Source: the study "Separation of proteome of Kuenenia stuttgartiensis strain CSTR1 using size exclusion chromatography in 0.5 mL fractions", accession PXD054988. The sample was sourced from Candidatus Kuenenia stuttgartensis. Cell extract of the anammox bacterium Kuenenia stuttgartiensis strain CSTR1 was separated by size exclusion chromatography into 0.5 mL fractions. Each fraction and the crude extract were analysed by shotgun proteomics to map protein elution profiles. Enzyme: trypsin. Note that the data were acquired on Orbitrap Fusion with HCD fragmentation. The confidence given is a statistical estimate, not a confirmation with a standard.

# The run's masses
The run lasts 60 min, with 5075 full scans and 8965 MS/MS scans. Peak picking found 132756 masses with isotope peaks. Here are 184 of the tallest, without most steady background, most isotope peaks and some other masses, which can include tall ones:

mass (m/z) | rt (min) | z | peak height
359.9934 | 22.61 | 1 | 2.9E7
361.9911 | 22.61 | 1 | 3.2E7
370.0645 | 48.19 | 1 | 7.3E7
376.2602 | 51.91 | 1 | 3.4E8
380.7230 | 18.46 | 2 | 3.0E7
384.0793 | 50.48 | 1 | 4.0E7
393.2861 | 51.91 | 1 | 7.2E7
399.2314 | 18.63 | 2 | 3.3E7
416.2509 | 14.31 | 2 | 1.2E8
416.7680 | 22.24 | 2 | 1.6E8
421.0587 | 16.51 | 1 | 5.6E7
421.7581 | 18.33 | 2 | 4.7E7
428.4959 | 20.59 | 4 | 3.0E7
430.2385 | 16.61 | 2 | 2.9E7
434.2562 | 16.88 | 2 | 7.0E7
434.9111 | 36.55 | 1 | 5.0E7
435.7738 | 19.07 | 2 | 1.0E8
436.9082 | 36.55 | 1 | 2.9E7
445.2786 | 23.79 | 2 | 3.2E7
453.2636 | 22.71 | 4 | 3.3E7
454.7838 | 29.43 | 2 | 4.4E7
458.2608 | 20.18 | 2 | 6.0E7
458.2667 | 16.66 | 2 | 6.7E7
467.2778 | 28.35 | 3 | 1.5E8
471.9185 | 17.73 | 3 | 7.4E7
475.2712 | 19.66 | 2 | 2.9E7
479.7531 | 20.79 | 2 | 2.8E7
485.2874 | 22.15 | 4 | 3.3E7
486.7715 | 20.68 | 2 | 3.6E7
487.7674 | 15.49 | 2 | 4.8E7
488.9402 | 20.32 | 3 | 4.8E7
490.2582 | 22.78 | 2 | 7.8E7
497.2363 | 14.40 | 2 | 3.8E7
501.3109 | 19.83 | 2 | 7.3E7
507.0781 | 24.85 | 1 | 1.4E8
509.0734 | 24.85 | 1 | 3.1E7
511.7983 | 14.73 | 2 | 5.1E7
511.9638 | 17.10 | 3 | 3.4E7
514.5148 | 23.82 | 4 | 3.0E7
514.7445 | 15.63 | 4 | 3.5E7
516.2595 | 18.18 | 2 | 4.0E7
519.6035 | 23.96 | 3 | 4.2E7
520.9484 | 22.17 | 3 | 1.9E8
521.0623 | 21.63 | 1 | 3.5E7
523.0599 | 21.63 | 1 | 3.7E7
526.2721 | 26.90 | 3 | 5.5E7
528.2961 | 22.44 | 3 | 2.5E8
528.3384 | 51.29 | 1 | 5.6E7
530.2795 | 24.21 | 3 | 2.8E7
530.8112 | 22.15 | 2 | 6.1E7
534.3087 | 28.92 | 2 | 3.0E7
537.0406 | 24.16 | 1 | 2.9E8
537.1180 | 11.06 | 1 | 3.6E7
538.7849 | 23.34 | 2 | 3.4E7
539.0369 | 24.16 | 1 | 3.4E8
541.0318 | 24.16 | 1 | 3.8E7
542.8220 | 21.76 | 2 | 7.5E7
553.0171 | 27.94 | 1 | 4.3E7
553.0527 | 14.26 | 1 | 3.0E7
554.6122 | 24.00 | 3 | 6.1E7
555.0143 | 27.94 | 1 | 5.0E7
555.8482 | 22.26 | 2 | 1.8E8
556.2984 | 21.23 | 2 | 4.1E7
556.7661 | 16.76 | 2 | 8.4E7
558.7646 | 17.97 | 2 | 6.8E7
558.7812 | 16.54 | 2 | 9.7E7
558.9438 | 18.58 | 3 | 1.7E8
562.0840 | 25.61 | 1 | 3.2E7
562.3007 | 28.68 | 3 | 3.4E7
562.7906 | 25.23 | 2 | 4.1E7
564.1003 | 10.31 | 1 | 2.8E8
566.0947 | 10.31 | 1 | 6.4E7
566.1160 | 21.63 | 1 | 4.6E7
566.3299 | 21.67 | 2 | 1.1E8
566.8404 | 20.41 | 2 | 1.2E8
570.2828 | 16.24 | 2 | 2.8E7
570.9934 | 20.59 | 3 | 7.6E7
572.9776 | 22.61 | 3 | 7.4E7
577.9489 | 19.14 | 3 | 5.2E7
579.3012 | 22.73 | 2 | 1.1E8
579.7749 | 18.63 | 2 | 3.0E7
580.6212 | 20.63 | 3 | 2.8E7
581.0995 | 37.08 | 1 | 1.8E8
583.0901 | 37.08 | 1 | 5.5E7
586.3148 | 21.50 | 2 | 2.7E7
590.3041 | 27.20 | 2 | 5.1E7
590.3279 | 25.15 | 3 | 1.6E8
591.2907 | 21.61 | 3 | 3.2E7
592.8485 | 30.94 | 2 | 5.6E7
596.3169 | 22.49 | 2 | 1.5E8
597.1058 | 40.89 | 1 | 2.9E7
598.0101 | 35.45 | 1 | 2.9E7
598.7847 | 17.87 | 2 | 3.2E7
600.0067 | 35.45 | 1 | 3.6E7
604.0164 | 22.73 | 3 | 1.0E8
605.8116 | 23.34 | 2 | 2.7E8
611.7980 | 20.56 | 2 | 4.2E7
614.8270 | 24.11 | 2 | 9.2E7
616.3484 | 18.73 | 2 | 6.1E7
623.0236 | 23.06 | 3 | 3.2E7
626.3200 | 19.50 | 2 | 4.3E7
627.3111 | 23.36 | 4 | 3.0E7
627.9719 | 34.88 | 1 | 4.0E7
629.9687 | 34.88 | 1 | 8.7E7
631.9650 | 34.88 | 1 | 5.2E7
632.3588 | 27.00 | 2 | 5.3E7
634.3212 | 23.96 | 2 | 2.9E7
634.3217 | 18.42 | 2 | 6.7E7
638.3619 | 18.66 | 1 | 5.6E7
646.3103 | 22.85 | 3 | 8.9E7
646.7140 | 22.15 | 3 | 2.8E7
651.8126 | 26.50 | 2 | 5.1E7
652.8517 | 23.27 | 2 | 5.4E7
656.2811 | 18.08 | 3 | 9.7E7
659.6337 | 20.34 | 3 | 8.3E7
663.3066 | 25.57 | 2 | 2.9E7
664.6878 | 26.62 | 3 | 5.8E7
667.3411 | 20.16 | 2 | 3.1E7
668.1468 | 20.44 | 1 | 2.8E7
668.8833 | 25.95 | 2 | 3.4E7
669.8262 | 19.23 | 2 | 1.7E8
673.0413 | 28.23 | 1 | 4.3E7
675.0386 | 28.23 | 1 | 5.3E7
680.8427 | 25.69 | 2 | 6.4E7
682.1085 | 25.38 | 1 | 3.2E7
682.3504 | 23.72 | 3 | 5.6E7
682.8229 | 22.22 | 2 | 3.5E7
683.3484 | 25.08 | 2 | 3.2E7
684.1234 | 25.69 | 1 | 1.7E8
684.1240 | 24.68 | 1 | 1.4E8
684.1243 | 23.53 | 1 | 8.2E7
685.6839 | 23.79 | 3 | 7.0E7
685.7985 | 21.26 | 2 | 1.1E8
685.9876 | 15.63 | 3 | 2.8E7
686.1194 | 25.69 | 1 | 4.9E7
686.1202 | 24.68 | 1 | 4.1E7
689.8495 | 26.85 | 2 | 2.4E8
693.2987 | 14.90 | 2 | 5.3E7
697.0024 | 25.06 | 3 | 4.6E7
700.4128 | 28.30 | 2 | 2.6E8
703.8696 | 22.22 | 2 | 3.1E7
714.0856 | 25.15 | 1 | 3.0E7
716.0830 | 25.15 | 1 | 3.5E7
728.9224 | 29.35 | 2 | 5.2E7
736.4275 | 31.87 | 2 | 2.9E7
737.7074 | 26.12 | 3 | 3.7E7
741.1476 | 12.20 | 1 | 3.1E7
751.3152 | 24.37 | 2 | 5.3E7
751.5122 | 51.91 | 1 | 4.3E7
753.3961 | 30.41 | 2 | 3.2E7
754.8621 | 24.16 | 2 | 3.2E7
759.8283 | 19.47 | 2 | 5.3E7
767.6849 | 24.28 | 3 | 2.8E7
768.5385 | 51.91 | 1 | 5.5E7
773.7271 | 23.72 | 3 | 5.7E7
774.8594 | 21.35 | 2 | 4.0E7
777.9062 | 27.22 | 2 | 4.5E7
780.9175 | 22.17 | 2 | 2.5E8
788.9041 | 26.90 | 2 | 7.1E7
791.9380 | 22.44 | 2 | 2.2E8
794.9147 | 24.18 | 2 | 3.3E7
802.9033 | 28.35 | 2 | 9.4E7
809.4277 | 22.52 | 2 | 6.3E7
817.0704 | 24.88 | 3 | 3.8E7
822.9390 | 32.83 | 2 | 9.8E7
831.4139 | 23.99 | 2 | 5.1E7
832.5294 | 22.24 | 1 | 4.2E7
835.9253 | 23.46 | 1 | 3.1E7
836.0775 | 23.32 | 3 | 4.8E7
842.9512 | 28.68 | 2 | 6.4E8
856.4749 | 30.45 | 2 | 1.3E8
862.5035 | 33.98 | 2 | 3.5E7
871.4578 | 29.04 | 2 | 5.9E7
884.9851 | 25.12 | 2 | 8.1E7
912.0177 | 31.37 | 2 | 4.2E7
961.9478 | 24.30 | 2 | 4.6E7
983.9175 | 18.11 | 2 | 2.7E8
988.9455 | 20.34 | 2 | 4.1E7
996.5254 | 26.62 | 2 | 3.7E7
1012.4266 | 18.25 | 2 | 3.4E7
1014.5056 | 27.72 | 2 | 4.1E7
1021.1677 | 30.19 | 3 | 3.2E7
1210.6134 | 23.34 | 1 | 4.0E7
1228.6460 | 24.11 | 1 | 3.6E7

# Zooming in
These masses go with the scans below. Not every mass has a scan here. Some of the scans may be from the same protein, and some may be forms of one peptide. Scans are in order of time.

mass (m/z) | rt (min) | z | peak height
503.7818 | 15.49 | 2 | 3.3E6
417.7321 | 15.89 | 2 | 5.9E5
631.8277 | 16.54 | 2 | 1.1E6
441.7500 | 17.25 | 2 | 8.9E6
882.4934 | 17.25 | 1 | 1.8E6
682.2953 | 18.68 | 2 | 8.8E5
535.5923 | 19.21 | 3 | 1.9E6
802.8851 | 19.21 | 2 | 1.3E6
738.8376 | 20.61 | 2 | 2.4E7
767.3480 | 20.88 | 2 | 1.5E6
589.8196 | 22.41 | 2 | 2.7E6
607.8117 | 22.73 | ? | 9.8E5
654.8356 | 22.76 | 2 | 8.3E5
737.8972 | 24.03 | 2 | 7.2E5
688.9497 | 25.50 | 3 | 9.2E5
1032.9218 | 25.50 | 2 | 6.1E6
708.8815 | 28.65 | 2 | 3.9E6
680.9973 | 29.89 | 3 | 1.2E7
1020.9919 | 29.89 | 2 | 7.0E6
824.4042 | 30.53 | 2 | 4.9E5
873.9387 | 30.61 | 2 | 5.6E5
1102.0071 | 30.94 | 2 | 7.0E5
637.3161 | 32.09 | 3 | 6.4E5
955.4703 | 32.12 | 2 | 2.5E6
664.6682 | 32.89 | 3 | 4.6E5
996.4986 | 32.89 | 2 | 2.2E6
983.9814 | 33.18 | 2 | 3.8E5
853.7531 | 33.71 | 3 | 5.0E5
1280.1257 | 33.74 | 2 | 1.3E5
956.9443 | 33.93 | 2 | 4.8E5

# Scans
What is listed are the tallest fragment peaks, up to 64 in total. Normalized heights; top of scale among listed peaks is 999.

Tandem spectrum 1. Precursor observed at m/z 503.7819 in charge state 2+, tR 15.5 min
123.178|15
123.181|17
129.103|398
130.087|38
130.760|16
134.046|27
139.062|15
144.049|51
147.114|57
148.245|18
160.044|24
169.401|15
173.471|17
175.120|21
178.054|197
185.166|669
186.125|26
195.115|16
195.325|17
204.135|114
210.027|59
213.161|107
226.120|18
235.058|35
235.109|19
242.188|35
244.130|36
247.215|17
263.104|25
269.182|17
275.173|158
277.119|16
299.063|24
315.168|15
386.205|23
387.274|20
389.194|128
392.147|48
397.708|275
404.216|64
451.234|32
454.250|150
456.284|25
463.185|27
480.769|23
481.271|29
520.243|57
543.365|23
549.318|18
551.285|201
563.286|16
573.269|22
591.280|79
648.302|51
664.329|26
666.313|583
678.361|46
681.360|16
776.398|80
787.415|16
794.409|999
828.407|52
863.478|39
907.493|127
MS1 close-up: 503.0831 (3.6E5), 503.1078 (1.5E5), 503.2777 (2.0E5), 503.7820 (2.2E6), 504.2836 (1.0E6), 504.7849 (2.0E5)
Candidate: VIKDFEAGK - 0.99
From: Putative bacteriochlorophyllide d C-12(1)-methyltransferase (KsCSTR_20980, Q1Q2X1, Kuenenia stuttgartiensis)
Peaks accounted for: 147.114 (y1+) | 204.135 (y2+) | 275.173 (y3+) | 404.216 (y4+) | 551.285 (y5+) | 666.313 (y6+) | 794.409 (y7+) | 397.708 (y7++) | 907.493 (y8+) | 454.250 (y8++) | 213.161 (b2+) | 456.284 (b4+) | 129.103 (y1-H2O+) | 130.087 (y1-NH3+) | 186.125 (y2-H2O+) | 386.205 (y4-H2O+) | 648.302 (y6-H2O+) | 776.398 (y7-H2O+) | 389.194 (y7-NH3++) | 185.166 (a2+) | 235.109 (DF-CO internal) | 242.188 (IK internal) | 244.130 (KD internal) | 263.104 (DF internal) | 277.119 (FE internal) | 392.147 (DFE internal) | 463.185 (DFEA internal) | 520.243 (KDFE internal)

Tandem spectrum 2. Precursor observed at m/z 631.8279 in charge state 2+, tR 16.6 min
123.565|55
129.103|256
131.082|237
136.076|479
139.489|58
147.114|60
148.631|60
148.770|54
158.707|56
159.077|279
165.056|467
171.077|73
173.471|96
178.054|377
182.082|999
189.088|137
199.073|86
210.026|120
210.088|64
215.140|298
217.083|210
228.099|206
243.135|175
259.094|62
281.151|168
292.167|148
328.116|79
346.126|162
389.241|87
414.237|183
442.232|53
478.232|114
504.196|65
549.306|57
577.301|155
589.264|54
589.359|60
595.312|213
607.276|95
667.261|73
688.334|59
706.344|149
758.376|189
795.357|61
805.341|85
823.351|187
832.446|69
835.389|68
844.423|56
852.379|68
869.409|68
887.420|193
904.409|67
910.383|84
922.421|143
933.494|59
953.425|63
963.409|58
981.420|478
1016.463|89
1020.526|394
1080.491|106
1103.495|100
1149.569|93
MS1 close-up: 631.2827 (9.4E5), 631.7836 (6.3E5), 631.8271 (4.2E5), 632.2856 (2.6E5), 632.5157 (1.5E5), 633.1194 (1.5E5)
Candidate: IESTNETVLEK - 0.90
From: Putative bacteriochlorophyllide d C-12(1)-methyltransferase (KsCSTR_20980, Q1Q2X1, Kuenenia stuttgartiensis)
Peaks accounted for: 147.114 (y1+) | 389.241 (y3+) | 589.359 (y5+) | 832.446 (y7+) | 933.494 (y8+) | 1020.526 (y9+) | 1149.569 (y10+) | 243.135 (b2+) | 129.103 (y1-H2O+) | 215.140 (a2+)

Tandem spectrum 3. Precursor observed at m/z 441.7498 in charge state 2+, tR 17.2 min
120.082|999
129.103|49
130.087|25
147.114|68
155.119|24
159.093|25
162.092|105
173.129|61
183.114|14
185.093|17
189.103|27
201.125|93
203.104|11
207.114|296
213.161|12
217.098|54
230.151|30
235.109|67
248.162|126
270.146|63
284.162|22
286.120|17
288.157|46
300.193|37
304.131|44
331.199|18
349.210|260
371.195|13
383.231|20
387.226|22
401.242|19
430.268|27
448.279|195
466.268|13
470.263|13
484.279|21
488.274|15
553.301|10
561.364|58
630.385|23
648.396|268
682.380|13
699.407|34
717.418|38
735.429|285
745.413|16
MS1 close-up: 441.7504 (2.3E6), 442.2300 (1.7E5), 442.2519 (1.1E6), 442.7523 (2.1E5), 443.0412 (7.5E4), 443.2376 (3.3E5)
Candidate: FSSIVTTK - 0.99
From: Putative bacteriochlorophyllide d C-12(1)-methyltransferase (KsCSTR_20980, Q1Q2X1, Kuenenia stuttgartiensis)
Peaks accounted for: 147.114 (y1+) | 248.162 (y2+) | 349.210 (y3+) | 448.279 (y4+) | 561.364 (y5+) | 648.396 (y6+) | 735.429 (y7+) | 235.109 (b2+) | 129.103 (y1-H2O+) | 130.087 (y1-NH3+) | 230.151 (y2-H2O+) | 331.199 (y3-H2O+) | 430.268 (y4-H2O+) | 630.385 (y6-H2O+) | 717.418 (y7-H2O+) | 217.098 (b2-H2O+) | 304.131 (b3-H2O+) | 207.114 (a2+) | 173.129 (SI-CO internal) | 183.114 (SI-H2O internal) | 185.093 (TT-H2O internal) | 201.125 (SI internal) | 203.104 (TT internal) | 213.161 (IV internal) | 270.146 (SSI-H2O internal) | 288.157 (SSI internal) | 300.193 (SIV internal) | 387.226 (SSIV internal) | 401.242 (SIVT internal) | 120.082 (imm F)

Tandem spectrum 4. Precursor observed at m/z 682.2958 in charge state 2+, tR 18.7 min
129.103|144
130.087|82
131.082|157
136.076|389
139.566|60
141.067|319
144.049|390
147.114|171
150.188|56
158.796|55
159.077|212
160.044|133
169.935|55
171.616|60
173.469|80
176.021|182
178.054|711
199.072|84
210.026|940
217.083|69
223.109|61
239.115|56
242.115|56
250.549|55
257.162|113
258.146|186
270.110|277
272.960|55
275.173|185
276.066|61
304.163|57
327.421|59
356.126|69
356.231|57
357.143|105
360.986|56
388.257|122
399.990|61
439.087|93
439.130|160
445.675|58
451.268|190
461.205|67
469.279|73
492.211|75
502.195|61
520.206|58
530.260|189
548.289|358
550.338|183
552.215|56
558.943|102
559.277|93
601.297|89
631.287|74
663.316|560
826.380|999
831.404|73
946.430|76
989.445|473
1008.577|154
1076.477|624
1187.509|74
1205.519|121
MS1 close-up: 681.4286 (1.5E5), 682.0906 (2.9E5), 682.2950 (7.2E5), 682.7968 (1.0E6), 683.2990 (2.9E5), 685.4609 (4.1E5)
Candidate: GTESYYDC(cam)IQK - 0.99
From: Putative bacteriochlorophyllide d C-12(1)-methyltransferase (KsCSTR_20980, Q1Q2X1, Kuenenia stuttgartiensis)
Peaks accounted for: 147.114 (y1+) | 275.173 (y2+) | 388.257 (y3+) | 548.289 (y4+) | 663.316 (y5+) | 826.380 (y6+) | 989.445 (y7+) | 1076.477 (y8+) | 1205.519 (y9+) | 159.077 (b2+) | 129.103 (y1-H2O+) | 130.087 (y1-NH3+) | 257.162 (y2-H2O+) | 258.146 (y2-NH3+) | 1187.509 (y9-H2O+) | 141.067 (b2-H2O+) | 270.110 (b3-H2O+) | 357.143 (b4-H2O+) | 520.206 (b5-H2O+) | 131.082 (a2+) | 199.072 (ES-H2O internal) | 217.083 (ES internal) | 276.066 (DC(cam) internal) | 439.130 (YDC(cam) internal) | 552.215 (YDC(cam)I internal) | 136.076 (imm Y)

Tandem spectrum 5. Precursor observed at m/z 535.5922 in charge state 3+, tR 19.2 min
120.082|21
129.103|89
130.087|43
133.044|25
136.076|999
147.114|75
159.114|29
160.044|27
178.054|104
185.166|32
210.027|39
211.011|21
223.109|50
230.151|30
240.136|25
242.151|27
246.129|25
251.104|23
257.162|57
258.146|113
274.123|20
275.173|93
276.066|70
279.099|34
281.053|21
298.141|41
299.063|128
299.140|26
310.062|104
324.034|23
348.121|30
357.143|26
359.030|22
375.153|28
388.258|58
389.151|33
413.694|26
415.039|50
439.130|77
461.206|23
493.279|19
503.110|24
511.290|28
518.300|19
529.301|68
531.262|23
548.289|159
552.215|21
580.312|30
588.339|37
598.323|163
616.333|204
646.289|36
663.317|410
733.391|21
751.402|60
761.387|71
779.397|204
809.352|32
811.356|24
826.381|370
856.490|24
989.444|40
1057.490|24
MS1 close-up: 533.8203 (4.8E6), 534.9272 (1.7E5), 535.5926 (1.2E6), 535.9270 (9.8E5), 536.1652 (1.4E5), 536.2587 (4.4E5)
Compared with scan 4, the neutral mass is about 241.18 Da heavier. The peaks in common include scan 4's y1+, y2+, y3+, y4+, y5+, y6+ and y7+.
Candidate: KLGTESYYDC(cam)IQK - 0.99
From: Putative bacteriochlorophyllide d C-12(1)-methyltransferase (KsCSTR_20980, Q1Q2X1, Kuenenia stuttgartiensis)
Peaks accounted for: 147.114 (y1+) | 275.173 (y2+) | 388.258 (y3+) | 548.289 (y4+) | 663.317 (y5+) | 826.381 (y6+) | 413.694 (y6++) | 989.444 (y7+) | 529.301 (b5+) | 616.333 (b6+) | 779.397 (b7+) | 1057.490 (b9+) | 129.103 (y1-H2O+) | 130.087 (y1-NH3+) | 257.162 (y2-H2O+) | 258.146 (y2-NH3+) | 531.262 (y4-NH3+) | 646.289 (y5-NH3+) | 809.352 (y6-NH3+) | 511.290 (b5-H2O+) | 598.323 (b6-H2O+) | 761.387 (b7-H2O+) | 588.339 (a6+) | 751.402 (a7+) | 223.109 (SY-CO internal) | 242.151 (IQ internal) | 246.129 (C(cam)I-CO internal) | 251.104 (SY internal) | 274.123 (C(cam)I internal) | 276.066 (DC(cam) internal) | 279.099 (YD internal) | 375.153 (GTES internal) | 389.151 (DC(cam)I internal) | 439.130 (YDC(cam) internal) | 552.215 (YDC(cam)I internal) | 133.044 (imm C(cam)) | 136.076 (imm Y)

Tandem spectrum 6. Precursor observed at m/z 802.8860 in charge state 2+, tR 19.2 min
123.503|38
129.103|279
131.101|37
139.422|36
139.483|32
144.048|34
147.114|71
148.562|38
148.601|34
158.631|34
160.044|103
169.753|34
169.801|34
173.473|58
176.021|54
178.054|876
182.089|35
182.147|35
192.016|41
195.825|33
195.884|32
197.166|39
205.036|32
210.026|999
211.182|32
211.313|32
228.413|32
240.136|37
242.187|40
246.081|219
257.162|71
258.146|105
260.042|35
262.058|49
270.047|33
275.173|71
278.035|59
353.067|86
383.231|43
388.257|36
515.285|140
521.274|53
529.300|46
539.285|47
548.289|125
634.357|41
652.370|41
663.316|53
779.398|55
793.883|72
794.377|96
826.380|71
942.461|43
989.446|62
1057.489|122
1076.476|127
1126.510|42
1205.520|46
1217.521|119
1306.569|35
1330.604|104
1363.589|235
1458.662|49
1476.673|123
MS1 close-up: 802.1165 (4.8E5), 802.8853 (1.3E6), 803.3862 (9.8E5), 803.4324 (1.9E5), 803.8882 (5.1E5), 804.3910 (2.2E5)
The same neutral mass as scan 5, in a different charge state and at about the same time. Shared peaks include scan 5's b9+, y1+, y2+, y3+, y4+, y5+, y6+ and y7+.
Candidate: KLGTESYYDC(cam)IQK - 0.99
From: Putative bacteriochlorophyllide d C-12(1)-methyltransferase (KsCSTR_20980, Q1Q2X1, Kuenenia stuttgartiensis)
Peaks accounted for: 147.114 (y1+) | 275.173 (y2+) | 388.257 (y3+) | 548.289 (y4+) | 663.316 (y5+) | 826.380 (y6+) | 989.446 (y7+) | 1076.476 (y8+) | 1205.520 (y9+) | 1306.569 (y10+) | 1363.589 (y11+) | 1476.673 (y12+) | 242.187 (b2+) | 529.300 (b5+) | 779.398 (b7+) | 942.461 (b8+) | 1057.489 (b9+) | 1217.521 (b10+) | 1330.604 (b11+) | 1458.662 (b12+) | 129.103 (y1-H2O+) | 257.162 (y2-H2O+) | 258.146 (y2-NH3+) | 383.231 (b4-NH3+) | 793.883 (precursor-H2O++) | 794.377 (precursor-NH3++)

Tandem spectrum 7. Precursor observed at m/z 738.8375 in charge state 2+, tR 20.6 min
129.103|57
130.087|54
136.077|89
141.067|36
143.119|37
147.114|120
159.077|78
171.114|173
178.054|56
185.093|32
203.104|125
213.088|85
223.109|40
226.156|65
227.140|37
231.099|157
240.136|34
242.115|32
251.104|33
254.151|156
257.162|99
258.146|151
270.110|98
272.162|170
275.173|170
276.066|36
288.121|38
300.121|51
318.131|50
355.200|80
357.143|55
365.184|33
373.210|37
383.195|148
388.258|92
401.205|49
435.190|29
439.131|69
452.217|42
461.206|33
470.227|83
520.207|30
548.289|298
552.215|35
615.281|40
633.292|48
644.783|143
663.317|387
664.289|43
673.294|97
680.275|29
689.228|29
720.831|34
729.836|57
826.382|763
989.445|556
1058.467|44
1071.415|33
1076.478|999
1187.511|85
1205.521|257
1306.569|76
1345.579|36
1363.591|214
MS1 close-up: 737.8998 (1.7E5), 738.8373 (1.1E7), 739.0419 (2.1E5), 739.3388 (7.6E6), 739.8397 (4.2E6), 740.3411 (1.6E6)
Against scan 4, this peptide measures about 113.08 Da heavier. Shared peaks include that scan's y2+, y3+, y4+, y5+, y6+, y7+, y8+ and y9+. Shifted by that mass: that scan's b2+ to 272.162 (b3+ here).
Candidate: LGTESYYDC(cam)IQK - 0.99
From: Putative bacteriochlorophyllide d C-12(1)-methyltransferase (KsCSTR_20980, Q1Q2X1, Kuenenia stuttgartiensis)
Peaks accounted for: 147.114 (y1+) | 275.173 (y2+) | 388.258 (y3+) | 548.289 (y4+) | 663.317 (y5+) | 826.382 (y6+) | 989.445 (y7+) | 1076.478 (y8+) | 1205.521 (y9+) | 1306.569 (y10+) | 1363.591 (y11+) | 171.114 (b2+) | 272.162 (b3+) | 401.205 (b4+) | 129.103 (y1-H2O+) | 130.087 (y1-NH3+) | 257.162 (y2-H2O+) | 258.146 (y2-NH3+) | 1058.467 (y8-H2O+) | 1187.511 (y9-H2O+) | 644.783 (y10-H2O++) | 1345.579 (y11-H2O+) | 673.294 (y11-H2O++) | 254.151 (b3-H2O+) | 383.195 (b4-H2O+) | 470.227 (b5-H2O+) | 633.292 (b6-H2O+) | 1071.415 (b9-H2O+) | 143.119 (a2+) | 373.210 (a4+) | 729.836 (precursor-H2O++) | 141.067 (GT-H2O internal) | 159.077 (GT internal) | 203.104 (TE-CO internal) | 213.088 (TE-H2O internal) | 223.109 (SY-CO internal) | 231.099 (TE internal) | 251.104 (SY internal) | 270.110 (GTE-H2O internal) | 276.066 (DC(cam) internal) | 288.121 (GTE internal) | 300.121 (TES-H2O internal) | 318.131 (TES internal) | 439.131 (YDC(cam) internal) | 552.215 (YDC(cam)I internal) | 136.077 (imm Y)

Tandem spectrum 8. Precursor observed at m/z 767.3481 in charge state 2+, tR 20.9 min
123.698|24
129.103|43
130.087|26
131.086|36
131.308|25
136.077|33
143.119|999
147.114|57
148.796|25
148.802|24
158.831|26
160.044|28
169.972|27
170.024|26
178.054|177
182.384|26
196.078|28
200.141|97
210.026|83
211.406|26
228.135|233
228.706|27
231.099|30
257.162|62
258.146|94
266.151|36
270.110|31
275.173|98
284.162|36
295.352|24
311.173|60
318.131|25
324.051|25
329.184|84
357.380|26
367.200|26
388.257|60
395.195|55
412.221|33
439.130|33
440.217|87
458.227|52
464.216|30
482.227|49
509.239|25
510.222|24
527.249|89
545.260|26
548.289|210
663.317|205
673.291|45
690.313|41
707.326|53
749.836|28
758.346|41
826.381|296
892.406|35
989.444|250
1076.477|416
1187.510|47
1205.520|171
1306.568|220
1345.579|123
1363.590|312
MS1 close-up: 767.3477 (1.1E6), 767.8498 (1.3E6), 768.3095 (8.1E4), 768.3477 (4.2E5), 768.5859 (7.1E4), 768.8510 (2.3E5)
Relative to scan 7, this peptide measures about 57.02 Da heavier. Shared peaks include that scan's y4+, y5+, y6+, y7+, y8+, y9+, y10+ and y11+. Shifted by that mass: scan 7's b2+ to 228.135, b3+ to 329.184, b4+ to 458.227.
Candidate: (cam)-LGTESYYDC(cam)IQK - 0.85 or anything else - 0.15
From: Putative bacteriochlorophyllide d C-12(1)-methyltransferase (KsCSTR_20980, Q1Q2X1, Kuenenia stuttgartiensis)
Peaks accounted for: 147.114 (y1+) | 275.173 (y2+) | 388.257 (y3+) | 548.289 (y4+) | 663.317 (y5+) | 826.381 (y6+) | 989.444 (y7+) | 1076.477 (y8+) | 1205.520 (y9+) | 1306.568 (y10+) | 1363.590 (y11+) | 228.135 (b2+) | 329.184 (b3+) | 458.227 (b4+) | 545.260 (b5+) | 129.103 (y1-H2O+) | 130.087 (y1-NH3+) | 257.162 (y2-H2O+) | 258.146 (y2-NH3+) | 1187.510 (y9-H2O+) | 1345.579 (y11-H2O+) | 673.291 (y11-H2O++) | 311.173 (b3-H2O+) | 440.217 (b4-H2O+) | 527.249 (b5-H2O+) | 690.313 (b6-H2O+) | 143.119 (a1+) | 200.141 (a2+) | 758.346 (precursor-H2O++) | 231.099 (TE internal) | 318.131 (TES internal) | 439.130 (YDC(cam) internal) | 136.077 (imm Y)

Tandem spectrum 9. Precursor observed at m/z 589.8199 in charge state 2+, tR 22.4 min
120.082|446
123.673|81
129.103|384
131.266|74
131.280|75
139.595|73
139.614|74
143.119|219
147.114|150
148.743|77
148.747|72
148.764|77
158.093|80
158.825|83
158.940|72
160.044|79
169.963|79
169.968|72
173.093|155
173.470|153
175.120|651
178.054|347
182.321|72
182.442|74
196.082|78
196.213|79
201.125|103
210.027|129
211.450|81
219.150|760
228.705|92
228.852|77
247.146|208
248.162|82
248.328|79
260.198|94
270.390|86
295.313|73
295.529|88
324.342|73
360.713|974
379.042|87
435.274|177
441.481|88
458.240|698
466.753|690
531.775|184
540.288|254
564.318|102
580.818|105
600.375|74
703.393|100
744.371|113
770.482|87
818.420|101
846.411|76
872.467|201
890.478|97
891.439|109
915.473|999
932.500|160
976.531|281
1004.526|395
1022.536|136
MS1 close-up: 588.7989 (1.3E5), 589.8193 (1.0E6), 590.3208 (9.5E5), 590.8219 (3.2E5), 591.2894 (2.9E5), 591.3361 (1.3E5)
Candidate: VFPDREFLR - 0.99
From: Putative bacteriochlorophyllide d C-12(1)-methyltransferase (KsCSTR_20980, Q1Q2X1, Kuenenia stuttgartiensis)
Peaks accounted for: 175.120 (y1+) | 435.274 (y3+) | 564.318 (y4+) | 360.713 (y5++) | 932.500 (y7+) | 466.753 (y7++) | 540.288 (y8++) | 247.146 (b2+) | 744.371 (b6+) | 891.439 (b7+) | 1004.526 (b8+) | 158.093 (y1-NH3+) | 703.393 (y5-NH3+) | 818.420 (y6-NH3+) | 915.473 (y7-NH3+) | 458.240 (y7-NH3++) | 531.775 (y8-NH3++) | 219.150 (a2+) | 976.531 (a8+) | 580.818 (precursor-H2O++) | 120.082 (imm F)

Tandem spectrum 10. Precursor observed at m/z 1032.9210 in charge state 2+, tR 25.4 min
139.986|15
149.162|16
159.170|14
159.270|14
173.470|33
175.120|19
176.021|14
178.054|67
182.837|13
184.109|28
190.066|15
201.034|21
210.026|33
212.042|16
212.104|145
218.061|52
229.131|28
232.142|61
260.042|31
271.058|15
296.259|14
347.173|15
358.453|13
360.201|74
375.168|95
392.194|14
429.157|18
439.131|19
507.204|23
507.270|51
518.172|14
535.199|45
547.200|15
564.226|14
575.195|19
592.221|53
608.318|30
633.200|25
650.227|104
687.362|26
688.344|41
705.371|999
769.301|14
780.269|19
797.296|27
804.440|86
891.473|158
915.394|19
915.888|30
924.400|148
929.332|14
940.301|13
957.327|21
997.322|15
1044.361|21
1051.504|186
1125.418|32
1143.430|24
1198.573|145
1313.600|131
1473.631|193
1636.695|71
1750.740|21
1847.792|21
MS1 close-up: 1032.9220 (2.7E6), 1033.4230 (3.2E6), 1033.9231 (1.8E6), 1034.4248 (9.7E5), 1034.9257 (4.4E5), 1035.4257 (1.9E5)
Candidate: GC(cam)PNYC(cam)DFC(cam)SVPTFQGR - 0.99
From: Putative bacteriochlorophyllide d C-12(1)-methyltransferase (KsCSTR_20980, Q1Q2X1, Kuenenia stuttgartiensis)
Peaks accounted for: 175.120 (y1+) | 232.142 (y2+) | 360.201 (y3+) | 507.270 (y4+) | 608.318 (y5+) | 705.371 (y6+) | 804.440 (y7+) | 891.473 (y8+) | 1051.504 (y9+) | 1198.573 (y10+) | 1313.600 (y11+) | 1473.631 (y12+) | 1636.695 (y13+) | 1750.740 (y14+) | 1847.792 (y15+) | 924.400 (y15++) | 218.061 (b2+) | 429.157 (b4+) | 592.221 (b5+) | 687.362 (y6-H2O+) | 688.344 (y6-NH3+) | 915.394 (y15-H2O++) | 915.888 (y15-NH3++) | 575.195 (b5-NH3+) | 997.322 (b8-NH3+) | 190.066 (a2+) | 564.226 (a5+) | 184.109 (PN-CO internal) | 212.104 (PN internal) | 375.168 (PNY internal) | 439.131 (YC(cam)D internal) | 535.199 (C(cam)PNY internal) | 650.227 (PNYC(cam)D internal) | 797.296 (PNYC(cam)DF internal)

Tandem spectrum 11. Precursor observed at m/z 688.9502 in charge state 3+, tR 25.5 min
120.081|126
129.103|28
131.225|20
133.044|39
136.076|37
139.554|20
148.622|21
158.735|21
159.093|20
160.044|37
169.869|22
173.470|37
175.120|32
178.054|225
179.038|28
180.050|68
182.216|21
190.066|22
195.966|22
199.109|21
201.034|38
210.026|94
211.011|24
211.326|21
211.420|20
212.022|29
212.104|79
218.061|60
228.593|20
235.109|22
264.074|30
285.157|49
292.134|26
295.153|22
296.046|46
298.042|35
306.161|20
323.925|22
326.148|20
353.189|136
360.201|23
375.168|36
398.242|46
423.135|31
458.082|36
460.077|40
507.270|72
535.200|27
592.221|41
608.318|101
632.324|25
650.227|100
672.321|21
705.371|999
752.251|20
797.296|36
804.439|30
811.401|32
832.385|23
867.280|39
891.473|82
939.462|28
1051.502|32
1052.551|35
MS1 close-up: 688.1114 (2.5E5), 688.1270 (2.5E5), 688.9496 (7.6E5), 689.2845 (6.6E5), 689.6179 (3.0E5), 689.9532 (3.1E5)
Same neutral mass as scan 10, at another charge and at about the same time. Recurring here: that scan's y1+, y3+, y4+, y5+, y6+, y7+, y8+ and y9+.
Candidate: GC(cam)PNYC(cam)DFC(cam)SVPTFQGR - 0.99
From: Putative bacteriochlorophyllide d C-12(1)-methyltransferase (KsCSTR_20980, Q1Q2X1, Kuenenia stuttgartiensis)
Peaks accounted for: 175.120 (y1+) | 360.201 (y3+) | 507.270 (y4+) | 608.318 (y5+) | 705.371 (y6+) | 353.189 (y6++) | 804.439 (y7+) | 891.473 (y8+) | 1051.502 (y9+) | 218.061 (b2+) | 592.221 (b5+) | 752.251 (b6+) | 867.280 (b7+) | 190.066 (a2+) | 199.109 (PT internal) | 212.104 (PN internal) | 375.168 (PNY internal) | 423.135 (C(cam)DF internal) | 535.200 (C(cam)PNY internal) | 650.227 (PNYC(cam)D internal) | 797.296 (PNYC(cam)DF internal) | 120.081 (imm F) | 133.044 (imm C(cam)) | 136.076 (imm Y)

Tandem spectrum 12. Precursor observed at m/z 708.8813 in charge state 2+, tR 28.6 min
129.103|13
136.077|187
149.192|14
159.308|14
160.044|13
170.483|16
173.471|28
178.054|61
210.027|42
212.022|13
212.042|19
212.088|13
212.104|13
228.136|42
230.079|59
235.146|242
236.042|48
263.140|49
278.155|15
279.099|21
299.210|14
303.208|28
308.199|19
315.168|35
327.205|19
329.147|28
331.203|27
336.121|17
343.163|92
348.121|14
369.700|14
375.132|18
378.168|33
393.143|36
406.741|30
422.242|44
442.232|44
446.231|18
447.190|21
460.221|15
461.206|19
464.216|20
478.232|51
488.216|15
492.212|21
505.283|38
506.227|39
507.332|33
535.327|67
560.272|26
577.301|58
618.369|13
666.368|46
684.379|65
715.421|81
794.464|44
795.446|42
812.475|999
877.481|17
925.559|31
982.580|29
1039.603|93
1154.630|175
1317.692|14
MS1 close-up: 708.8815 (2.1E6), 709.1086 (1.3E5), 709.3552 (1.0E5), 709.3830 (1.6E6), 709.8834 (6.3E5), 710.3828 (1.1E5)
Candidate: VYDGGLPPLNLMK - 0.99
From: Putative bacteriochlorophyllide d C-12(1)-methyltransferase (KsCSTR_20980, Q1Q2X1, Kuenenia stuttgartiensis)
Peaks accounted for: 278.155 (y2+) | 505.283 (y4+) | 618.369 (y5+) | 715.421 (y6+) | 812.475 (y7+) | 406.741 (y7++) | 925.559 (y8+) | 982.580 (y9+) | 1039.603 (y10+) | 1154.630 (y11+) | 1317.692 (y12+) | 263.140 (b2+) | 378.168 (b3+) | 492.212 (b5+) | 129.103 (y1-H2O+) | 795.446 (y7-NH3+) | 235.146 (a2+) | 464.216 (a5+) | 228.136 (LN internal) | 230.079 (DGG internal) | 279.099 (YD internal) | 308.199 (LPP internal) | 336.121 (YDG internal) | 343.163 (DGGL internal) | 393.143 (YDGG internal) | 422.242 (PPLN internal) | 535.327 (PPLNL internal) | 666.368 (PPLNLM internal) | 136.077 (imm Y)

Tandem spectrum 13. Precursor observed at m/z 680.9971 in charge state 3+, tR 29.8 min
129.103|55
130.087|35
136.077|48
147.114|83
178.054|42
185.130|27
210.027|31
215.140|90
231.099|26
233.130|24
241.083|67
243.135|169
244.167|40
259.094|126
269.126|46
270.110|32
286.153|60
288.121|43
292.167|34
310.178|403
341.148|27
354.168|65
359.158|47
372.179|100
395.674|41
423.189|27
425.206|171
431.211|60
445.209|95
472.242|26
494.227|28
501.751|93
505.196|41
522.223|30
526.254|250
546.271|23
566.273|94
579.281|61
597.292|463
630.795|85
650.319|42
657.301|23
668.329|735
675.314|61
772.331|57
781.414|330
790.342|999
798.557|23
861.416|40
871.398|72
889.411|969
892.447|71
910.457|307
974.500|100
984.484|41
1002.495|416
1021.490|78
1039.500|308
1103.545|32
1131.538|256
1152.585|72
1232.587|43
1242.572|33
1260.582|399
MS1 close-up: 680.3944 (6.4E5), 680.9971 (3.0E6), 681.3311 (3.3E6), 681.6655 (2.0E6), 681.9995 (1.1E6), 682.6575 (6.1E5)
Candidate: ERPYEDVLEELAATDYK - 0.99
From: Putative bacteriochlorophyllide d C-12(1)-methyltransferase (KsCSTR_20980, Q1Q2X1, Kuenenia stuttgartiensis)
Peaks accounted for: 147.114 (y1+) | 310.178 (y2+) | 425.206 (y3+) | 526.254 (y4+) | 597.292 (y5+) | 668.329 (y6+) | 781.414 (y7+) | 910.457 (y8+) | 1039.500 (y9+) | 1152.585 (y10+) | 286.153 (b2+) | 546.271 (b4+) | 675.314 (b5+) | 790.342 (b6+) | 395.674 (b6++) | 889.411 (b7+) | 445.209 (b7++) | 1002.495 (b8+) | 501.751 (b8++) | 1131.538 (b9+) | 566.273 (b9++) | 1260.582 (b10+) | 630.795 (b10++) | 129.103 (y1-H2O+) | 130.087 (y1-NH3+) | 292.167 (y2-H2O+) | 579.281 (y5-H2O+) | 650.319 (y6-H2O+) | 892.447 (y8-H2O+) | 1021.490 (y9-H2O+) | 269.126 (b2-NH3+) | 657.301 (b5-H2O+) | 772.331 (b6-H2O+) | 871.398 (b7-H2O+) | 984.484 (b8-H2O+) | 1242.572 (b10-H2O+) | 861.416 (a7+) | 974.500 (a8+) | 1103.545 (a9+) | 1232.587 (a10+) | 185.130 (LA internal) | 215.140 (LE-CO internal) | 231.099 (EE-CO internal) | 241.083 (EE-H2O internal) | 243.135 (LE internal) | 259.094 (EE internal) | 270.110 (ATD-H2O internal) | 288.121 (ATD internal) | 354.168 (LEE-H2O internal) | 359.158 (AATD internal) | 372.179 (LEE internal) | 505.196 (PYED internal) | 136.077 (imm Y)

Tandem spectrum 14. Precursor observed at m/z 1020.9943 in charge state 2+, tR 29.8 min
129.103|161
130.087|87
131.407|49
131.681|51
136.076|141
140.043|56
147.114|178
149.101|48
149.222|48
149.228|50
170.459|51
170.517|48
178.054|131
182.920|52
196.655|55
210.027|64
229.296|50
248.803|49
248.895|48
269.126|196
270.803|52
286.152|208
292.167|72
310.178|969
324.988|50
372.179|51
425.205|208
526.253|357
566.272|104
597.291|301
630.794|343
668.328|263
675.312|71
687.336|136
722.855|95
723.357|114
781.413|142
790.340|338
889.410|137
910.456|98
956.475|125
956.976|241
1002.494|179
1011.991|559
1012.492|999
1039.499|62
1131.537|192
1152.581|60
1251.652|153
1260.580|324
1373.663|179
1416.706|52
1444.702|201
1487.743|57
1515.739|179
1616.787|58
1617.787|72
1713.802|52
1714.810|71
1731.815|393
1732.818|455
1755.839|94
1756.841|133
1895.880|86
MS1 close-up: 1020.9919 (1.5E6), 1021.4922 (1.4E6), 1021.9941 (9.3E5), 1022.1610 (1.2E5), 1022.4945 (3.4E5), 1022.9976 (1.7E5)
The same neutral mass as scan 13, at another charge and at about the same time. Shared peaks include that scan's y3+, y4+, y5+, y6+, y7+, y8+, y9+ and y10+.
Candidate: ERPYEDVLEELAATDYK - 0.99
From: Putative bacteriochlorophyllide d C-12(1)-methyltransferase (KsCSTR_20980, Q1Q2X1, Kuenenia stuttgartiensis)
Peaks accounted for: 147.114 (y1+) | 310.178 (y2+) | 425.205 (y3+) | 526.253 (y4+) | 597.291 (y5+) | 668.328 (y6+) | 781.413 (y7+) | 910.456 (y8+) | 1039.499 (y9+) | 1152.581 (y10+) | 1251.652 (y11+) | 1755.839 (y15+) | 956.475 (y16++) | 286.152 (b2+) | 675.312 (b5+) | 790.340 (b6+) | 889.410 (b7+) | 1002.494 (b8+) | 1131.537 (b9+) | 566.272 (b9++) | 1260.580 (b10+) | 630.794 (b10++) | 1373.663 (b11+) | 687.336 (b11++) | 1444.702 (b12+) | 722.855 (b12++) | 1515.739 (b13+) | 1616.787 (b14+) | 1731.815 (b15+) | 129.103 (y1-H2O+) | 130.087 (y1-NH3+) | 292.167 (y2-H2O+) | 269.126 (b2-NH3+) | 1713.802 (b15-H2O+) | 1416.706 (a12+) | 1487.743 (a13+) | 1011.991 (precursor-H2O++) | 1012.492 (precursor-NH3++) | 372.179 (LEE internal) | 136.076 (imm Y) | 723.357 (b12++ 13C) | 956.976 (y16++ 13C) | 1617.787 (b14+ 13C) | 1714.810 (b15-H2O+ 13C) | 1732.818 (b15+ 13C) | 1756.841 (y15+ 13C)

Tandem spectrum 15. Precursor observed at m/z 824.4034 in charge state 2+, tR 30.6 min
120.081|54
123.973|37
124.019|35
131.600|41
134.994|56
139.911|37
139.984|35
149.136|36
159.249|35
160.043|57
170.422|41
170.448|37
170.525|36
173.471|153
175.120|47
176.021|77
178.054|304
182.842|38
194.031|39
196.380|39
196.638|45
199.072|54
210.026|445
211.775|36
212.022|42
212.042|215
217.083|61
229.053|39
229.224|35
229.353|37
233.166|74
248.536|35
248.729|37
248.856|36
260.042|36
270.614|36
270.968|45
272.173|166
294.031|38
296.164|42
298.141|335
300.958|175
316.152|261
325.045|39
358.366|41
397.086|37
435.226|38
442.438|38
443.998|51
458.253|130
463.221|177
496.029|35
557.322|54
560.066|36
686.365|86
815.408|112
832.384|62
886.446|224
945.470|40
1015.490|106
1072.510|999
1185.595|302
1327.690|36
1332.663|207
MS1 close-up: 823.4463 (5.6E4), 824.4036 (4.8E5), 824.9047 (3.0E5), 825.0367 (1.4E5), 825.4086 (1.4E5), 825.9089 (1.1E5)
Candidate: DTVFIGEAEEVWPR - 0.99
From: Putative bacteriochlorophyllide d C-12(1)-methyltransferase (KsCSTR_20980, Q1Q2X1, Kuenenia stuttgartiensis)
Peaks accounted for: 175.120 (y1+) | 272.173 (y2+) | 458.253 (y3+) | 557.322 (y4+) | 686.365 (y5+) | 815.408 (y6+) | 886.446 (y7+) | 1015.490 (y8+) | 1072.510 (y9+) | 1185.595 (y10+) | 1332.663 (y11+) | 217.083 (b2+) | 316.152 (b3+) | 463.221 (b4+) | 199.072 (b2-H2O+) | 298.141 (b3-H2O+) | 435.226 (a4+) | 120.081 (imm F)

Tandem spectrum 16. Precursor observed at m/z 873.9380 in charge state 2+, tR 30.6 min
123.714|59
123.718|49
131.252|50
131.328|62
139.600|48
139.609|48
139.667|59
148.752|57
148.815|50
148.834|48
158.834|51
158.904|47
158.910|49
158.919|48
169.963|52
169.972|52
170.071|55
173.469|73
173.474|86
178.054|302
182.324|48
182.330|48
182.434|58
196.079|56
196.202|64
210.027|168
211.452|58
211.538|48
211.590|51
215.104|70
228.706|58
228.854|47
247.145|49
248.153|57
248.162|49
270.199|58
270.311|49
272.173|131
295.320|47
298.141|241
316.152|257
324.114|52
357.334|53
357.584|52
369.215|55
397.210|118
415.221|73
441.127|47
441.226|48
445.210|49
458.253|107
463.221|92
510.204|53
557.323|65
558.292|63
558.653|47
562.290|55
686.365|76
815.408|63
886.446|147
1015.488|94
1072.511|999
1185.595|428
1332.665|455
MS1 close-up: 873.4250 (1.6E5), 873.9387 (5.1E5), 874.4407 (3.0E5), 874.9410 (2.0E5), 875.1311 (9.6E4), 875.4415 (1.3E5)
Compared with scan 15, this peptide measures about 99.07 Da heavier. Shared peaks include scan 15's y4+, y5+, y6+, y7+, y8+, y9+, y10+ and y11+. Moved by the same mass: scan 15's b2+ to 316.152 (b3+ here), b3+ to 415.221 (b4+ here), b4+ to 562.290 (b5+ here).
Candidate: VDTVFIGEAEEVWPR - 0.99
From: Putative bacteriochlorophyllide d C-12(1)-methyltransferase (KsCSTR_20980, Q1Q2X1, Kuenenia stuttgartiensis)
Peaks accounted for: 272.173 (y2+) | 458.253 (y3+) | 557.323 (y4+) | 686.365 (y5+) | 815.408 (y6+) | 886.446 (y7+) | 1015.488 (y8+) | 1072.511 (y9+) | 1185.595 (y10+) | 1332.665 (y11+) | 215.104 (b2+) | 316.152 (b3+) | 415.221 (b4+) | 562.290 (b5+) | 441.226 (y3-NH3+) | 298.141 (b3-H2O+) | 397.210 (b4-H2O+) | 247.145 (VF internal) | 463.221 (DTVF internal)

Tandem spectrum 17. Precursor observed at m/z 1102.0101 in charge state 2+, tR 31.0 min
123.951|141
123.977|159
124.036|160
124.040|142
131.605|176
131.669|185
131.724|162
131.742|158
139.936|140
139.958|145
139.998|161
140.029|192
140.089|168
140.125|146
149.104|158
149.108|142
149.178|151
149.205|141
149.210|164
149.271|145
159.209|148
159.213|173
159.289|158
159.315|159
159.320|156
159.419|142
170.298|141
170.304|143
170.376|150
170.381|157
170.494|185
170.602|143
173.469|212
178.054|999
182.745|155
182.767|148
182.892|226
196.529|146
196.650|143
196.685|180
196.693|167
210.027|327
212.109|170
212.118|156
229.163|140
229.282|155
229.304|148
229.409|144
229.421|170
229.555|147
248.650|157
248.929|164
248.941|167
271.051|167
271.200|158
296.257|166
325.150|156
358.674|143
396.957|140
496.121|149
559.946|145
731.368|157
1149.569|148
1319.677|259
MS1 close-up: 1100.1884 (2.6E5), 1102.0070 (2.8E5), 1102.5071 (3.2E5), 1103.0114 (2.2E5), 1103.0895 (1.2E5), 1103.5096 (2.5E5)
Candidate: SGC(cam)FGMLMGIESTNETVLEK - 0.60 or anything else - 0.40
From: Putative bacteriochlorophyllide d C-12(1)-methyltransferase (KsCSTR_20980, Q1Q2X1, Kuenenia stuttgartiensis), if the peptide is right
Peaks accounted for: 1149.569 (y10+) | 1319.677 (y12+)

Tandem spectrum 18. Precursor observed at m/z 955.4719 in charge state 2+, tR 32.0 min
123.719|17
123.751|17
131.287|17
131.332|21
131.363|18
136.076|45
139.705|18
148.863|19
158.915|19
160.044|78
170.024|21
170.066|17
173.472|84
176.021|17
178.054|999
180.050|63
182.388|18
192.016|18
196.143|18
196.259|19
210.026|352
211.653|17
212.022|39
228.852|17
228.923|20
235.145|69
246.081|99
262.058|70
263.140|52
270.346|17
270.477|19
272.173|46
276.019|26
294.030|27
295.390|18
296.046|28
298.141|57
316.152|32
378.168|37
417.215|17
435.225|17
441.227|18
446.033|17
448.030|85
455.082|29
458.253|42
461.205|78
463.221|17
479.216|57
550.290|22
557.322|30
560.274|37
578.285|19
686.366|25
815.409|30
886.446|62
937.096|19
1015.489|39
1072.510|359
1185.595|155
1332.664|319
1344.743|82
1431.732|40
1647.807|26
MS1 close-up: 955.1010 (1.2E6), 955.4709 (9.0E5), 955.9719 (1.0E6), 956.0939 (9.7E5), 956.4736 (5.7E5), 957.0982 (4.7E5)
Against scan 16, the neutral mass is about 163.07 Da heavier. The peaks in common include scan 16's y4+, y5+, y6+, y7+, y8+, y9+, y10+ and y11+. Shifted by that mass: scan 16's b2+ to 378.168 (b3+ here), b3+ to 479.216 (b4+ here), b4+ to 578.285 (b5+ here).
Candidate: YVDTVFIGEAEEVWPR - 0.99
From: Putative bacteriochlorophyllide d C-12(1)-methyltransferase (KsCSTR_20980, Q1Q2X1, Kuenenia stuttgartiensis)
Peaks accounted for: 272.173 (y2+) | 458.253 (y3+) | 557.322 (y4+) | 686.366 (y5+) | 815.409 (y6+) | 886.446 (y7+) | 1015.489 (y8+) | 1072.510 (y9+) | 1185.595 (y10+) | 1332.664 (y11+) | 1431.732 (y12+) | 1647.807 (y14+) | 263.140 (b2+) | 378.168 (b3+) | 479.216 (b4+) | 578.285 (b5+) | 441.227 (y3-NH3+) | 461.205 (b4-H2O+) | 560.274 (b5-H2O+) | 235.145 (a2+) | 550.290 (a5+) | 298.141 (VDT-H2O internal) | 316.152 (VDT internal) | 463.221 (DTVF internal) | 136.076 (imm Y)

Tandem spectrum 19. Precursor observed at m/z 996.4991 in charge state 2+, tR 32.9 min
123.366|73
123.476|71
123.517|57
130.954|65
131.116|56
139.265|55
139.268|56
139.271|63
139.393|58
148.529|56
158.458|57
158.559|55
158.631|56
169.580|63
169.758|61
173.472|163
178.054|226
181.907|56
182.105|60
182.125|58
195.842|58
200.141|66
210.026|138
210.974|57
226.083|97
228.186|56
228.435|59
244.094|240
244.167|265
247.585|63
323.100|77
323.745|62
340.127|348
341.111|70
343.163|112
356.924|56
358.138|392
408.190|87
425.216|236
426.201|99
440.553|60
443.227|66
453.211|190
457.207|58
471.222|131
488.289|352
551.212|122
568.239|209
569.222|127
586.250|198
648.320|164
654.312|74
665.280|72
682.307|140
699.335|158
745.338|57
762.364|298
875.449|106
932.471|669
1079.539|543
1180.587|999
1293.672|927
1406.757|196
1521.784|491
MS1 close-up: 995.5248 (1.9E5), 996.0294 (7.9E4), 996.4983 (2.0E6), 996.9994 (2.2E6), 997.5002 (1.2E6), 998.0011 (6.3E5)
Candidate: ENNIDILTFGINC(cam)PFPK - 0.99
From: Putative bacteriochlorophyllide d C-12(1)-methyltransferase (KsCSTR_20980, Q1Q2X1, Kuenenia stuttgartiensis)
Peaks accounted for: 244.167 (y2+) | 488.289 (y4+) | 648.320 (y5+) | 762.364 (y6+) | 875.449 (y7+) | 932.471 (y8+) | 1079.539 (y9+) | 1180.587 (y10+) | 1293.672 (y11+) | 1406.757 (y12+) | 1521.784 (y13+) | 244.094 (b2+) | 358.138 (b3+) | 471.222 (b4+) | 586.250 (b5+) | 699.335 (b6+) | 745.338 (y6-NH3+) | 226.083 (b2-H2O+) | 340.127 (b3-H2O+) | 341.111 (b3-NH3+) | 453.211 (b4-H2O+) | 568.239 (b5-H2O+) | 569.222 (b5-NH3+) | 682.307 (b6-NH3+) | 443.227 (a4+) | 343.163 (NID internal) | 457.207 (NNID internal)

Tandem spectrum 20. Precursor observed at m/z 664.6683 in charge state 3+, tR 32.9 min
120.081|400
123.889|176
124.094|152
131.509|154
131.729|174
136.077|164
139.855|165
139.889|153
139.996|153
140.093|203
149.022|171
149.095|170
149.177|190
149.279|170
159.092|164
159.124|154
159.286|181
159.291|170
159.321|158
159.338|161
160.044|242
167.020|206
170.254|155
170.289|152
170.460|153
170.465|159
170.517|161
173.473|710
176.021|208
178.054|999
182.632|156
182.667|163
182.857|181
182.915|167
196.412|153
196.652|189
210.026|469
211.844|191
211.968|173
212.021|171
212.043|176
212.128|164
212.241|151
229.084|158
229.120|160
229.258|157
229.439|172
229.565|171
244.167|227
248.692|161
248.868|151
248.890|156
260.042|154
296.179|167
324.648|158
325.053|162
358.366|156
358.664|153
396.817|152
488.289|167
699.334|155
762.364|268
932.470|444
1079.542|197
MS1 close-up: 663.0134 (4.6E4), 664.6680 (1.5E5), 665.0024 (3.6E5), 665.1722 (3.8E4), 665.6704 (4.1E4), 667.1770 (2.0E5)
The same neutral mass as scan 19, in a different charge state and at about the same time. Recurring here: scan 19's b6+, y2+, y4+, y6+, y8+ and y9+.
Candidate: ENNIDILTFGINC(cam)PFPK - 0.75 or anything else - 0.25
From: Putative bacteriochlorophyllide d C-12(1)-methyltransferase (KsCSTR_20980, Q1Q2X1, Kuenenia stuttgartiensis), if the peptide is right
Peaks accounted for: 244.167 (y2+) | 488.289 (y4+) | 762.364 (y6+) | 932.470 (y8+) | 1079.542 (y9+) | 699.334 (b6+) | 120.081 (imm F)

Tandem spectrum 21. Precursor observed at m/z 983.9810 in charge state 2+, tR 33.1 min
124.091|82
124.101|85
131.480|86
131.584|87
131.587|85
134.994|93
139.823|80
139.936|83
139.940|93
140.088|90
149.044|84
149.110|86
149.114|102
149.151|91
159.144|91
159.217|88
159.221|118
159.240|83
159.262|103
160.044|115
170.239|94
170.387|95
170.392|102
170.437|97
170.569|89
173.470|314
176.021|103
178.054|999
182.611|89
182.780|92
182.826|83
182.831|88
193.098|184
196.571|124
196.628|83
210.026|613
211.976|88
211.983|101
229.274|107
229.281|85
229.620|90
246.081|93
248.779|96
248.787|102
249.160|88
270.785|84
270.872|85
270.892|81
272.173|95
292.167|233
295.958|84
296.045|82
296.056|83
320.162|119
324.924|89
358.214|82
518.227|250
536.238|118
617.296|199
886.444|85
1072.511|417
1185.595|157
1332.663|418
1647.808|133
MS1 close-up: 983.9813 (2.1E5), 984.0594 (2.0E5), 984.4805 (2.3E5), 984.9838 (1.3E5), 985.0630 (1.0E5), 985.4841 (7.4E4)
Candidate: (cam)-YVDTVFIGEAEEVWPR - 0.35 or anything else - 0.65
From: Putative bacteriochlorophyllide d C-12(1)-methyltransferase (KsCSTR_20980, Q1Q2X1, Kuenenia stuttgartiensis), if the peptide is right
Peaks accounted for: 272.173 (y2+) | 886.444 (y7+) | 1072.511 (y9+) | 1185.595 (y10+) | 1332.663 (y11+) | 1647.808 (y14+) | 320.162 (b2+) | 536.238 (b4+) | 518.227 (b4-H2O+) | 617.296 (b5-H2O+) | 193.098 (a1+) | 292.167 (a2+)

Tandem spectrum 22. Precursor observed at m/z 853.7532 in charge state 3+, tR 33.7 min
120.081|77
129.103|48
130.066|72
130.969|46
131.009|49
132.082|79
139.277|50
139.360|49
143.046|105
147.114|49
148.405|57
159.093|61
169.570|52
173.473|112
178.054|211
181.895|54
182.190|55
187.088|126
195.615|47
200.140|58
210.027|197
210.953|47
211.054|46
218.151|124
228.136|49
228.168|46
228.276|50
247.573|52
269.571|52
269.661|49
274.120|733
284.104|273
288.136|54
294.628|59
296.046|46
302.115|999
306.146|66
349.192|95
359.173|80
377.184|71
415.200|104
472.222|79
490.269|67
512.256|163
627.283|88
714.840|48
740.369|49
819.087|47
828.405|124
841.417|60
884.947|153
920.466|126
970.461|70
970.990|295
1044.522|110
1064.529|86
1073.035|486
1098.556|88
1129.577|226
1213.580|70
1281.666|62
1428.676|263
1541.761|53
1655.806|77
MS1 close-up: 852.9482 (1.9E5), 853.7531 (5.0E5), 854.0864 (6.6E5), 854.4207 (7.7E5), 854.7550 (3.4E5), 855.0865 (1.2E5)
Candidate: DWLGFTALNISQDKETLDYMAK - 0.99
From: Putative bacteriochlorophyllide d C-12(1)-methyltransferase (KsCSTR_20980, Q1Q2X1, Kuenenia stuttgartiensis)
Peaks accounted for: 147.114 (y1+) | 218.151 (y2+) | 349.192 (y3+) | 512.256 (y4+) | 627.283 (y5+) | 740.369 (y6+) | 841.417 (y7+) | 970.461 (y8+) | 1098.556 (y9+) | 1213.580 (y10+) | 1428.676 (y12+) | 714.840 (y12++) | 1541.761 (y13+) | 1655.806 (y14+) | 828.405 (y14++) | 884.947 (y15++) | 920.466 (y16++) | 970.990 (y17++) | 1044.522 (y18++) | 1073.035 (y19++) | 1129.577 (y20++) | 302.115 (b2+) | 415.200 (b3+) | 472.222 (b4+) | 129.103 (y1-H2O+) | 200.140 (y2-H2O+) | 1064.529 (y19-NH3++) | 284.104 (b2-H2O+) | 274.120 (a2+) | 228.136 (LN internal) | 288.136 (GFT-H2O internal) | 306.146 (GFT internal) | 377.184 (GFTA internal) | 120.081 (imm F) | 159.093 (imm W)

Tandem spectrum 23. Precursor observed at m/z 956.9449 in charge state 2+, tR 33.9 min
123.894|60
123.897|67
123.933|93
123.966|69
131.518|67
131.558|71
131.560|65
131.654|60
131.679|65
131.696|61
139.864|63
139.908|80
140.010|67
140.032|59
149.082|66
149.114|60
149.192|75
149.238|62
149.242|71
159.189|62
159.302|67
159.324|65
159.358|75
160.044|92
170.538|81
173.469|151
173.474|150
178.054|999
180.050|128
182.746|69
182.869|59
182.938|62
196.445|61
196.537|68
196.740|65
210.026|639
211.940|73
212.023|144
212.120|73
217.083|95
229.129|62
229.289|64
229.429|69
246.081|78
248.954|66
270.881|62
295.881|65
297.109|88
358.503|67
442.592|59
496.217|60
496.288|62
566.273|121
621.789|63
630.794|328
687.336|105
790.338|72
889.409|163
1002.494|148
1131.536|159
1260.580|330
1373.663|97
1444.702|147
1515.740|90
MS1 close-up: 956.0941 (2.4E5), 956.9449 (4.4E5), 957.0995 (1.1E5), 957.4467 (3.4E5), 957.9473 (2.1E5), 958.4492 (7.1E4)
Relative to scan 13, the neutral mass is about 128.09 Da lighter. Recurring here: scan 13's b6+, b7+, b8+, b9+, b9++, b10+ and b10++. Moved by the same mass: that scan's y3+ to 297.109 (y2+ here).
Candidate: ERPYEDVLEELAATDY - 0.98
From: Putative bacteriochlorophyllide d C-12(1)-methyltransferase (KsCSTR_20980, Q1Q2X1, Kuenenia stuttgartiensis)
Peaks accounted for: 297.109 (y2+) | 790.338 (b6+) | 889.409 (b7+) | 1002.494 (b8+) | 1131.536 (b9+) | 566.273 (b9++) | 1260.580 (b10+) | 630.794 (b10++) | 1373.663 (b11+) | 687.336 (b11++) | 1444.702 (b12+) | 1515.740 (b13+) | 621.789 (b10-H2O++)

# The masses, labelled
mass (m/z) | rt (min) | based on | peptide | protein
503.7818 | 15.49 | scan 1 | VIKDFEAGK | Putative bacteriochlorophyllide d C-12(1)-methyltransferase (Q1Q2X1)
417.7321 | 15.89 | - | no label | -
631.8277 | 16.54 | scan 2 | IESTNETVLEK | Putative bacteriochlorophyllide d C-12(1)-methyltransferase (Q1Q2X1)
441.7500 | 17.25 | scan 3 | FSSIVTTK | Putative bacteriochlorophyllide d C-12(1)-methyltransferase (Q1Q2X1)
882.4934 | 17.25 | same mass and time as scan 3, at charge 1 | FSSIVTTK | Putative bacteriochlorophyllide d C-12(1)-methyltransferase (Q1Q2X1)
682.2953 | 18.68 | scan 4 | GTESYYDC(cam)IQK | Putative bacteriochlorophyllide d C-12(1)-methyltransferase (Q1Q2X1)
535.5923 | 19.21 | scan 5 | KLGTESYYDC(cam)IQK | Putative bacteriochlorophyllide d C-12(1)-methyltransferase (Q1Q2X1)
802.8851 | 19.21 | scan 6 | KLGTESYYDC(cam)IQK | Putative bacteriochlorophyllide d C-12(1)-methyltransferase (Q1Q2X1)
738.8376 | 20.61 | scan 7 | LGTESYYDC(cam)IQK | Putative bacteriochlorophyllide d C-12(1)-methyltransferase (Q1Q2X1)
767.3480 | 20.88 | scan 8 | (cam)-LGTESYYDC(cam)IQK | Putative bacteriochlorophyllide d C-12(1)-methyltransferase (Q1Q2X1)
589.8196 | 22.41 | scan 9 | VFPDREFLR | Putative bacteriochlorophyllide d C-12(1)-methyltransferase (Q1Q2X1)
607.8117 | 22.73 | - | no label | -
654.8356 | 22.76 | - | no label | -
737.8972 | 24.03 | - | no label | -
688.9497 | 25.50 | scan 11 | GC(cam)PNYC(cam)DFC(cam)SVPTFQGR | Putative bacteriochlorophyllide d C-12(1)-methyltransferase (Q1Q2X1)
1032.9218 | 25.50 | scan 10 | GC(cam)PNYC(cam)DFC(cam)SVPTFQGR | Putative bacteriochlorophyllide d C-12(1)-methyltransferase (Q1Q2X1)
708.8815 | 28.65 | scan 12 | VYDGGLPPLNLMK | Putative bacteriochlorophyllide d C-12(1)-methyltransferase (Q1Q2X1)
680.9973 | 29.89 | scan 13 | ERPYEDVLEELAATDYK | Putative bacteriochlorophyllide d C-12(1)-methyltransferase (Q1Q2X1)
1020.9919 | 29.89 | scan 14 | ERPYEDVLEELAATDYK | Putative bacteriochlorophyllide d C-12(1)-methyltransferase (Q1Q2X1)
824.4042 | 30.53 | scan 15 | DTVFIGEAEEVWPR | Putative bacteriochlorophyllide d C-12(1)-methyltransferase (Q1Q2X1)
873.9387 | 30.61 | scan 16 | VDTVFIGEAEEVWPR | Putative bacteriochlorophyllide d C-12(1)-methyltransferase (Q1Q2X1)
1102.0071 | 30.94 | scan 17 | SGC(cam)FGMLMGIESTNETVLEK (uncertain) | Putative bacteriochlorophyllide d C-12(1)-methyltransferase (Q1Q2X1), if the peptide is right
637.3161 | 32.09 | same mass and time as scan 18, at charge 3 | YVDTVFIGEAEEVWPR | Putative bacteriochlorophyllide d C-12(1)-methyltransferase (Q1Q2X1)
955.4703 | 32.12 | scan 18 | YVDTVFIGEAEEVWPR | Putative bacteriochlorophyllide d C-12(1)-methyltransferase (Q1Q2X1)
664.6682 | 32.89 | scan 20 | ENNIDILTFGINC(cam)PFPK (uncertain) | Putative bacteriochlorophyllide d C-12(1)-methyltransferase (Q1Q2X1), if the peptide is right
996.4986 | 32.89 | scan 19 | ENNIDILTFGINC(cam)PFPK | Putative bacteriochlorophyllide d C-12(1)-methyltransferase (Q1Q2X1)
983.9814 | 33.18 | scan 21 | (cam)-YVDTVFIGEAEEVWPR (only a guess) | Putative bacteriochlorophyllide d C-12(1)-methyltransferase (Q1Q2X1), if the peptide is right
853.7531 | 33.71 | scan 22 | DWLGFTALNISQDKETLDYMAK | Putative bacteriochlorophyllide d C-12(1)-methyltransferase (Q1Q2X1)
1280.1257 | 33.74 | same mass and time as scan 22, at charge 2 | DWLGFTALNISQDKETLDYMAK | Putative bacteriochlorophyllide d C-12(1)-methyltransferase (Q1Q2X1)
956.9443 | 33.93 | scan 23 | ERPYEDVLEELAATDY | Putative bacteriochlorophyllide d C-12(1)-methyltransferase (Q1Q2X1)

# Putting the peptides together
- Scans 1, 2, 3, 4, 5, 6, 7, 8, 9, 10, 11, 12, 13, 14, 15, 16, 18, 19, 22 and 23: 16 peptides of Putative bacteriochlorophyllide d C-12(1)-methyltransferase (KsCSTR_20980, Q1Q2X1, Kuenenia stuttgartiensis). These scans cover residues 111-135, 139-151, 153-161, 168-192, 196-212, 247-268, 278-288, 296-308 and 341-357 of its 486 residues. Scans 17, 20 and 21 may belong here too.